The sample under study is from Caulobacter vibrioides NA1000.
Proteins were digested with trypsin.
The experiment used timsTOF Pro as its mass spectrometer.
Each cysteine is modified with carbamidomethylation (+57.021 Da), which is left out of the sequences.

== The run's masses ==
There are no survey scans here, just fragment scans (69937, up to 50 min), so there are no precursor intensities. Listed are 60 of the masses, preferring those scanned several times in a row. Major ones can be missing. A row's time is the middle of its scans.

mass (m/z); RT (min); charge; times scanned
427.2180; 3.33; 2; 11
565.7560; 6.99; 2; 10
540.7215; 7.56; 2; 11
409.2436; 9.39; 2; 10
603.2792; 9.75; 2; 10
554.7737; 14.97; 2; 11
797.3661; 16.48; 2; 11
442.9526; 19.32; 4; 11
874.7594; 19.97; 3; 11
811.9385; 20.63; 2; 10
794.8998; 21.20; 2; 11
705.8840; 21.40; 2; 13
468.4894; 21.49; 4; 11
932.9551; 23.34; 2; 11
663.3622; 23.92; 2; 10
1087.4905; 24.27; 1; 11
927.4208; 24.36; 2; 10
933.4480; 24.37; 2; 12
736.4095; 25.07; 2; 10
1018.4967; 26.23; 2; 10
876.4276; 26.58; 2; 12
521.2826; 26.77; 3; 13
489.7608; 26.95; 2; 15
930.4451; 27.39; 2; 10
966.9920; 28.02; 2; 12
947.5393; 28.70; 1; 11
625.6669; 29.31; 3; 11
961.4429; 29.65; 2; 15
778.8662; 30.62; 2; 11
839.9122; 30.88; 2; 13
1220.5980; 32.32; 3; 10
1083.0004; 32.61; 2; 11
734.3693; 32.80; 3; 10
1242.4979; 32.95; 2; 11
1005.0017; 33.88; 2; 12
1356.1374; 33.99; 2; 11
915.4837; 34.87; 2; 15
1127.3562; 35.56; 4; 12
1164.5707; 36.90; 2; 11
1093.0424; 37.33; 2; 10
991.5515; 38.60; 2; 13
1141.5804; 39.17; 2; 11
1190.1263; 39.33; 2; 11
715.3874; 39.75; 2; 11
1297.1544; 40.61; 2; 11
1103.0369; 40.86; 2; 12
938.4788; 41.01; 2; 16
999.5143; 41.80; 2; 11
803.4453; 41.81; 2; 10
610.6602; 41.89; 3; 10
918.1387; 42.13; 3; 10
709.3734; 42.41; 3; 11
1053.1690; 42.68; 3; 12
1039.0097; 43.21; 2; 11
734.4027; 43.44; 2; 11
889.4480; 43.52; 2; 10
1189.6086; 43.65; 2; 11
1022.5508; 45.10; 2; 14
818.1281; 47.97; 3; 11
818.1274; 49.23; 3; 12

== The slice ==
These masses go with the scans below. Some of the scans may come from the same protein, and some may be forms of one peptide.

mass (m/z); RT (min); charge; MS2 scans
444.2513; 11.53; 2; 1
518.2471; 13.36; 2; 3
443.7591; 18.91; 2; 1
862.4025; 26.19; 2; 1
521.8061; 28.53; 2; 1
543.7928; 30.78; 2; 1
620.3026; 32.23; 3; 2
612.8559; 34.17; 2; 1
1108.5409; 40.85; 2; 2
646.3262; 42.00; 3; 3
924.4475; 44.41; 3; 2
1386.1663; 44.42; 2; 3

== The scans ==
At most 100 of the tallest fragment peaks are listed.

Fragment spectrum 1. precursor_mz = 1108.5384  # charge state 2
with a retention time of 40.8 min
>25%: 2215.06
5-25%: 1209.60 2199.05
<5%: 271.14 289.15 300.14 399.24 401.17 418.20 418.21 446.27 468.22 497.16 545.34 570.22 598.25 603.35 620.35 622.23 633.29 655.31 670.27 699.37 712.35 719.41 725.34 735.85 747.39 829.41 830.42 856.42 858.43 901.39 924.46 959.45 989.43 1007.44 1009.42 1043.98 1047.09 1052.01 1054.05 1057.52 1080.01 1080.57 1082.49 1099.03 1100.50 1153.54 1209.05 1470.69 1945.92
Explained peaks: [(446.27, "y4"), (545.34, "y5"), (1209.60, "y11"), (1470.69, "y13"), (735.85, "y13++"), (856.42, "y15++"), (1945.92, "y17"), (271.14, "b3"), (418.21, "b4"), (633.29, "b6"), (1007.44, "b9"), (829.41, "b8-H2O"), (830.42, "b8-NH3")]
Top hit: NGVFSQLTCPTSYESVALSR, probability 90%
From: TonB-dependent receptor (CCNA_00573, A0A0H3C423)

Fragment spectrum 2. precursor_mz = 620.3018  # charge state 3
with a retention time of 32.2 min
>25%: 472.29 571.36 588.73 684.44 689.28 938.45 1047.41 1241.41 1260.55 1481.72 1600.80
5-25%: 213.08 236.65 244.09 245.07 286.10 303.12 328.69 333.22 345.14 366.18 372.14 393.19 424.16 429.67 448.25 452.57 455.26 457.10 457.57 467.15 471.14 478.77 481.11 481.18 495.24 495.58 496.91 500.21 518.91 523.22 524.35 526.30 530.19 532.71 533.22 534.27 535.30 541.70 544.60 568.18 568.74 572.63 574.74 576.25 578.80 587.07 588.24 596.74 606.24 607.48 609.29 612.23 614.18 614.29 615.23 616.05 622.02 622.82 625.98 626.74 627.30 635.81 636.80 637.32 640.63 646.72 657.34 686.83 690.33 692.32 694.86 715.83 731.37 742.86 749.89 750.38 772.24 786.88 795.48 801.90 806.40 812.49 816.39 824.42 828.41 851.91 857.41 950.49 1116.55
Explained peaks: [(472.29, "y4"), (236.65, "y4++"), (571.36, "y5"), (684.44, "y6"), (689.28, "b7"), (345.14, "b7++"), (1047.41, "b10"), (588.24, "b11++"), (455.26, "y4-NH3"), (795.48, "y7-NH3"), (372.14, "b3-H2O"), (429.67, "b8-NH3++")]
Top hit: HHDGAGNWGDQIVPTVR, probability 90%
From: Uncharacterized protein (CCNA_01842, A0A0H3CAF8)

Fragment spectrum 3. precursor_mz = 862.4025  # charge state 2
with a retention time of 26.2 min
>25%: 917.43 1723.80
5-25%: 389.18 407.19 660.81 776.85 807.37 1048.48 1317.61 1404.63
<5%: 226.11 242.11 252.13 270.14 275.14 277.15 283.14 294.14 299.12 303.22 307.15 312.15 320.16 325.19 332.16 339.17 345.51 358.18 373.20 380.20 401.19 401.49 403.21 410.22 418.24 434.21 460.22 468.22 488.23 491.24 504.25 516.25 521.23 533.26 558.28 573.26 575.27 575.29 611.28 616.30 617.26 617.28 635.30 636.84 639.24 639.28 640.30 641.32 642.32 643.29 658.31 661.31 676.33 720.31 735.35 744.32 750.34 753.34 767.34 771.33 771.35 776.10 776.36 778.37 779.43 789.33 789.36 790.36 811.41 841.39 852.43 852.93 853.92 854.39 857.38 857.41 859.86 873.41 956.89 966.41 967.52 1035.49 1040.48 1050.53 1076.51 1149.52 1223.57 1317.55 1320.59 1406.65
Explained peaks: [(303.22, "y2"), (418.24, "y3"), (533.26, "y4"), (917.43, "y8"), (1048.48, "y9"), (1149.52, "y10"), (575.27, "y10++"), (1317.61, "y12"), (1404.63, "y13"), (776.36, "y14++"), (320.16, "b3"), (407.19, "b4"), (504.25, "b5"), (575.29, "b6"), (676.33, "b7"), (807.37, "b8"), (1076.51, "b11"), (516.25, "y4-NH3"), (767.34, "y14-H2O++"), (389.18, "b4-H2O"), (658.31, "b7-H2O"), (789.36, "b8-H2O"), (1723.80, "precursor"), (401.19, "int. PATM"), (776.85, "y14++ 13C")]
Top hit: TAFSPATMPATDDDKR, probability 99%
From: Uncharacterized protein (CCNA_01842, A0A0H3CAF8)

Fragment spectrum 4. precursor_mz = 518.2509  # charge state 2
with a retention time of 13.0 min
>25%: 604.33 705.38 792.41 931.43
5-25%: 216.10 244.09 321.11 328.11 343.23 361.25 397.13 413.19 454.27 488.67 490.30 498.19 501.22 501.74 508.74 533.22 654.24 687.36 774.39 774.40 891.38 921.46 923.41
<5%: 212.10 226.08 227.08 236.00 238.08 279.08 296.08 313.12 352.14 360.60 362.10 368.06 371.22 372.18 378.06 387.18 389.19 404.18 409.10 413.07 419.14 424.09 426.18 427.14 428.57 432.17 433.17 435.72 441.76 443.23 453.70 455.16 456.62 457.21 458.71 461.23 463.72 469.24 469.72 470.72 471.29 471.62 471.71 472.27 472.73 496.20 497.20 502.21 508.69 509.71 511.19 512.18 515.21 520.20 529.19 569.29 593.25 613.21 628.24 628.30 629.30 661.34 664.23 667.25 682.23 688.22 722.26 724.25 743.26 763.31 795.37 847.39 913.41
Explained peaks: [(361.25, "y3"), (604.33, "y5"), (705.38, "y6"), (792.41, "y7"), (921.46, "y8"), (461.23, "y8++"), (244.09, "b2"), (432.17, "b4"), (343.23, "y3-H2O"), (471.29, "y4-H2O"), (472.27, "y4-NH3"), (687.36, "y6-H2O"), (774.40, "y7-H2O"), (226.08, "b2-H2O"), (313.12, "b3-H2O"), (529.19, "b5-H2O"), (216.10, "a2")]
Top hit: NESTDQTIK, probability 99%
From: TonB-dependent receptor (CCNA_00573, A0A0H3C423)

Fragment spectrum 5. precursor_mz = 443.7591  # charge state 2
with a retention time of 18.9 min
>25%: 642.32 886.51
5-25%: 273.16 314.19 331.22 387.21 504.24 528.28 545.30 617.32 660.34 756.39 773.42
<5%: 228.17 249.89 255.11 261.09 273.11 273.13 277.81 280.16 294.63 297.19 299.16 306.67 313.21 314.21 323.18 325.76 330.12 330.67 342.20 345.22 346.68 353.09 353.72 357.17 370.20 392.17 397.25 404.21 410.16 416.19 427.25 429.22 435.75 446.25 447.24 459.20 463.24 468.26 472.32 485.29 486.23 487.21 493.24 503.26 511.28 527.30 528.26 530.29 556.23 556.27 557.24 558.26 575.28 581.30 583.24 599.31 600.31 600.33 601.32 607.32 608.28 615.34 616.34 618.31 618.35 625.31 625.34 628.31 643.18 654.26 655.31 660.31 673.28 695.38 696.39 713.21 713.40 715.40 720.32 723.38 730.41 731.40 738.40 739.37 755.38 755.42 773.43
Explained peaks: none
Top hit: unidentified

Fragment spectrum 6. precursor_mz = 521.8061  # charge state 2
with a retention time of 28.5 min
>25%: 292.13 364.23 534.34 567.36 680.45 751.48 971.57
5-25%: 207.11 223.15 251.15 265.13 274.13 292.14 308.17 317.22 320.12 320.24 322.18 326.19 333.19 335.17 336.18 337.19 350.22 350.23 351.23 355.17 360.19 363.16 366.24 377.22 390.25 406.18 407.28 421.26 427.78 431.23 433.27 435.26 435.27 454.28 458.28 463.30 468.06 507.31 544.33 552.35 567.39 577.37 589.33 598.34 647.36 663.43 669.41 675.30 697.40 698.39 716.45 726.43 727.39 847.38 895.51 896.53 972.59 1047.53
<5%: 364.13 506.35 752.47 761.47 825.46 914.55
Explained peaks: [(317.22, "y3"), (454.28, "y4"), (567.36, "y5"), (680.45, "y6"), (751.48, "y7"), (914.55, "y8"), (971.57, "y9"), (292.13, "b3"), (363.16, "b4"), (589.33, "b6"), (825.46, "b8"), (663.43, "y6-NH3"), (308.17, "int. HVA"), (350.22, "int. LHV"), (364.23, "int. LLH"), (421.26, "int. LHVA"), (435.27, "int. ALLH"), (463.30, "int. LLHV")]
Top hit: AGYALLHVAK, probability 99%
From: Transporter, drug/metabolite exporter family (CCNA_03128, A0A0H3CAU2)

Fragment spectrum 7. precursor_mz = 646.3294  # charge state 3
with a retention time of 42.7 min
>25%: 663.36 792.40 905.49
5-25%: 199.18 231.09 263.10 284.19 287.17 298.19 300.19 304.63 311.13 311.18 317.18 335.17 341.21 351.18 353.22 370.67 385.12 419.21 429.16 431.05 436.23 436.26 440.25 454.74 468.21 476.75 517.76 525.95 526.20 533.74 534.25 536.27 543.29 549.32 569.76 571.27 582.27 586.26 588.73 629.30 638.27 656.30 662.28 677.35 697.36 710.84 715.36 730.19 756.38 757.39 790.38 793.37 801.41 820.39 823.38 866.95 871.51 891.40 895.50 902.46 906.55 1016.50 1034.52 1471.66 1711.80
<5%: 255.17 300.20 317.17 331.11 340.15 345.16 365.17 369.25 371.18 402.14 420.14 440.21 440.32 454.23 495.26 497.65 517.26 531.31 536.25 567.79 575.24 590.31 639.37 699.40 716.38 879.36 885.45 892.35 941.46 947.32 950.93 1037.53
Explained peaks: [(436.23, "y3"), (549.32, "y4"), (663.36, "y5"), (792.40, "y6"), (905.49, "y7"), (1034.52, "y8"), (517.76, "y8++"), (300.19, "b3"), (790.38, "b8"), (419.21, "y3-NH3"), (531.31, "y4-H2O"), (1016.50, "y8-H2O"), (866.95, "y15-H2O++"), (353.22, "b4-H2O"), (885.45, "b9-H2O"), (284.19, "int. VLA"), (345.16, "int. LAC")]
Top hit: SVLACTSALELENLNFR, probability 99%
From: PilF-related tetratricopeptide repeat protein (CCNA_02111, A0A0H3C9T5)

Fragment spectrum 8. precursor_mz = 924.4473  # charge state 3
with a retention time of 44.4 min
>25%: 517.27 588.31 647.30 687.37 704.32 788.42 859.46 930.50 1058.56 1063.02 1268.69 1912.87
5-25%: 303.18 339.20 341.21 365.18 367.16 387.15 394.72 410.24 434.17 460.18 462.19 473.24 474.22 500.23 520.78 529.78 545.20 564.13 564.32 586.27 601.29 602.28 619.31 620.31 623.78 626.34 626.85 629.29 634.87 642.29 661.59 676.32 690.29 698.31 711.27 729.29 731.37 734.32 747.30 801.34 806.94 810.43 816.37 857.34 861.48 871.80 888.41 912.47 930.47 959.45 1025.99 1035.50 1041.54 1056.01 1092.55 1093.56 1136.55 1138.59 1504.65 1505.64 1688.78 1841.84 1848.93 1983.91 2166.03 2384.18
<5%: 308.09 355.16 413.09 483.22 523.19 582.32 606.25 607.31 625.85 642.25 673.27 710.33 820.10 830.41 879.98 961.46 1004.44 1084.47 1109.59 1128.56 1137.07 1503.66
Explained peaks: [(303.18, "y3"), (517.27, "y5"), (588.31, "y6"), (687.37, "y7"), (788.42, "y8"), (394.72, "y8++"), (859.46, "y9"), (930.50, "y10"), (1058.56, "y11"), (529.78, "y11++"), (1268.69, "y13"), (1063.02, "y21++"), (1136.55, "y22++"), (387.15, "b4"), (500.23, "b5"), (647.30, "b6"), (704.32, "b7"), (888.41, "b9"), (959.45, "b10"), (1503.66, "b14"), (1841.84, "b17"), (1912.87, "b18"), (1983.91, "b19"), (1041.54, "y11-NH3"), (520.78, "y11-H2O++"), (625.85, "y13-H2O++"), (626.34, "y13-NH3++"), (1025.99, "y20-NH3++"), (629.29, "b6-H2O"), (2166.03, "b21-H2O"), (619.31, "a6"), (339.20, "int. QPI"), (410.24, "int. PIQA"), (545.20, "int. WDDQ"), (582.32, "int. PIQAAT")]
Top hit: AEGELFGPSAWDDQPIQAATVAVDGAR, probability 99%
From: Inosine-uridine nucleoside N-ribohydrolase (CCNA_02698, A0A0H3CBA8)

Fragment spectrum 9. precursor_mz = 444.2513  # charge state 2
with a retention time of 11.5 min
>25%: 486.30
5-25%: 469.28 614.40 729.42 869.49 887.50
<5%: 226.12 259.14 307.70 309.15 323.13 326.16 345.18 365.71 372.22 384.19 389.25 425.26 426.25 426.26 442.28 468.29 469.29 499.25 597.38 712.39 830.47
Explained peaks: [(389.25, "y3"), (486.30, "y4"), (614.40, "y5"), (307.70, "y5++"), (729.42, "y6"), (830.47, "y7"), (499.25, "b5"), (259.14, "y2-NH3"), (372.22, "y3-NH3"), (468.29, "y4-H2O"), (469.28, "y4-NH3"), (712.39, "y6-NH3"), (384.19, "b4-H2O"), (887.50, "precursor"), (345.18, "int. TDK")]
Top hit: GTDKPLTR, probability 99%
From: Inosine-uridine nucleoside N-ribohydrolase (CCNA_02698, A0A0H3CBA8)

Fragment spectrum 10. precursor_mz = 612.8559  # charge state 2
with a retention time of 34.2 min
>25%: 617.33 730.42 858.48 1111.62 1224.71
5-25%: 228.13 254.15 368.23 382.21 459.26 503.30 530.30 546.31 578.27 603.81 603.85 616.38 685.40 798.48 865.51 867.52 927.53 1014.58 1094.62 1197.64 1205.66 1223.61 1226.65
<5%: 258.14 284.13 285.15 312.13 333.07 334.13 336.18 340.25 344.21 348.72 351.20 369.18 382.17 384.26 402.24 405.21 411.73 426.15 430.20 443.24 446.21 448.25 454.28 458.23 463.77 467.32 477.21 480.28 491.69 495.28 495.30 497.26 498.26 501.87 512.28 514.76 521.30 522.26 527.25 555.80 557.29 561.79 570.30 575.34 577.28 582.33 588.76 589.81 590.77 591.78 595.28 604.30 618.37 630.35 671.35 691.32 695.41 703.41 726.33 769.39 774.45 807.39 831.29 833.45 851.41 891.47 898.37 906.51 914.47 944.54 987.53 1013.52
Explained peaks: [(459.26, "y4"), (530.30, "y5"), (617.33, "y6"), (730.42, "y7"), (858.48, "y8"), (1014.58, "y10"), (1111.62, "y11"), (495.30, "b5"), (695.41, "b7"), (603.85, "precursor-H2O++"), (1224.71, "precursor"), (254.15, "int. PGV"), (582.33, "int. PGVQIS")]
Top hit: IPGVQISAINGR, probability 99%
From: TonB-dependent receptor (CCNA_00573, A0A0H3C423)

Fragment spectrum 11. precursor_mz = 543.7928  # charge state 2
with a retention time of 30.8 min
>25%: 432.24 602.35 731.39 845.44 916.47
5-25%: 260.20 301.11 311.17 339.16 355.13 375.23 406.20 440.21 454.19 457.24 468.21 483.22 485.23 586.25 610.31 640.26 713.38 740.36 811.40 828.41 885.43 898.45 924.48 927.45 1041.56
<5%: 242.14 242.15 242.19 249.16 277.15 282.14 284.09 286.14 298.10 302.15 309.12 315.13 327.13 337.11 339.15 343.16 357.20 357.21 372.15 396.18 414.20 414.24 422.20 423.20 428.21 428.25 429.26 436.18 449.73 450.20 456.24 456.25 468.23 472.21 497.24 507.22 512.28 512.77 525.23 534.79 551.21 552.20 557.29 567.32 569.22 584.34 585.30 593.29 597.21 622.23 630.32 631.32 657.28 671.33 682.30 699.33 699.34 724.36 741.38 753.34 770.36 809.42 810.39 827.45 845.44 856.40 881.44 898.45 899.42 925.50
Explained peaks: [(260.20, "y2"), (375.23, "y3"), (432.24, "y4"), (602.35, "y6"), (731.39, "y7"), (845.44, "y8"), (916.47, "y9"), (242.15, "b3"), (485.23, "b5"), (242.19, "y2-H2O"), (357.21, "y3-H2O"), (414.24, "y4-H2O"), (584.34, "y6-H2O"), (713.38, "y7-H2O"), (357.20, "y7-H2O++"), (828.41, "y8-NH3"), (449.73, "y9-H2O++"), (339.16, "b4-NH3"), (468.21, "b5-NH3"), (525.23, "b6-NH3"), (457.24, "a5"), (534.79, "precursor-H2O++"), (286.14, "int. LGD"), (301.11, "int. NEG"), (315.13, "int. ANE"), (343.16, "int. GLGD"), (372.15, "int. ANEG"), (414.20, "int. NEGL"), (428.21, "int. LANE")]
Top hit: GLANEGLGDLK, probability 99%
From: PilF-related tetratricopeptide repeat protein (CCNA_02111, A0A0H3C9T5)

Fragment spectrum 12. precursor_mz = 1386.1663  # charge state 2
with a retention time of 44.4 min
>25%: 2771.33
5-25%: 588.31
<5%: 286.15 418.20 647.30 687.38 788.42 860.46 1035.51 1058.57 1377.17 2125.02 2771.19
The same neutral mass as scan 8, at another charge and at about the same time. Shared peaks include scan 8's b6, y6, y7 and y8.
Explained peaks: [(418.20, "y4"), (588.31, "y6"), (687.38, "y7"), (788.42, "y8"), (2125.02, "y21"), (647.30, "b6"), (286.15, "y3-NH3"), (2771.33, "precursor")]
Top hit: AEGELFGPSAWDDQPIQAATVAVDGAR, probability 60% / something unlisted, probability 40%
From: Inosine-uridine nucleoside N-ribohydrolase (CCNA_02698, A0A0H3CBA8), if the peptide is right

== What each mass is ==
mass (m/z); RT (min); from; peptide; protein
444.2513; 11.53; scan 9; GTDKPLTR; Inosine-uridine nucleoside N-ribohydrolase (A0A0H3CBA8)
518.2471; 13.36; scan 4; NESTDQTIK; TonB-dependent receptor (A0A0H3C423)
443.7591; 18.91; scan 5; unknown; -
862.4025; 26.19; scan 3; TAFSPATMPATDDDKR; Uncharacterized protein (A0A0H3CAF8)
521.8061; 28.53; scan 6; AGYALLHVAK; Transporter, drug/metabolite exporter family (A0A0H3CAU2)
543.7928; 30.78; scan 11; GLANEGLGDLK; PilF-related tetratricopeptide repeat protein (A0A0H3C9T5)
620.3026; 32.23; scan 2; HHDGAGNWGDQIVPTVR; Uncharacterized protein (A0A0H3CAF8)
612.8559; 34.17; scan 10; IPGVQISAINGR; TonB-dependent receptor (A0A0H3C423)
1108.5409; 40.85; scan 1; NGVFSQLTCPTSYESVALSR; TonB-dependent receptor (A0A0H3C423)
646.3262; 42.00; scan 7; SVLACTSALELENLNFR; PilF-related tetratricopeptide repeat protein (A0A0H3C9T5)
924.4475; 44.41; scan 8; AEGELFGPSAWDDQPIQAATVAVDGAR; Inosine-uridine nucleoside N-ribohydrolase (A0A0H3CBA8)
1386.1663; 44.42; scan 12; AEGELFGPSAWDDQPIQAATVAVDGAR (uncertain); Inosine-uridine nucleoside N-ribohydrolase (A0A0H3CBA8), if the peptide is right

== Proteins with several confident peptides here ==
- Scans 1, 4 and 10: 3 peptides of TonB-dependent receptor (CCNA_00573, A0A0H3C423). These scans cover residues 126-137, 597-605 and 728-747 of its 923 residues.
- Scans 2 and 3: 2 peptides of Uncharacterized protein (CCNA_01842, A0A0H3CAF8). These scans cover residues 2-17 and 51-67 of its 75 residues.
- Scans 7 and 11: 2 peptides of PilF-related tetratricopeptide repeat protein (CCNA_02111, A0A0H3C9T5). These scans cover residues 48-64 and 143-153 of its 184 residues.
- Scans 8 and 9: 2 peptides of Inosine-uridine nucleoside N-ribohydrolase (CCNA_02698, A0A0H3CBA8). These scans cover residues 67-74 and 283-309 of its 323 residues. Scan 12 may belong here too.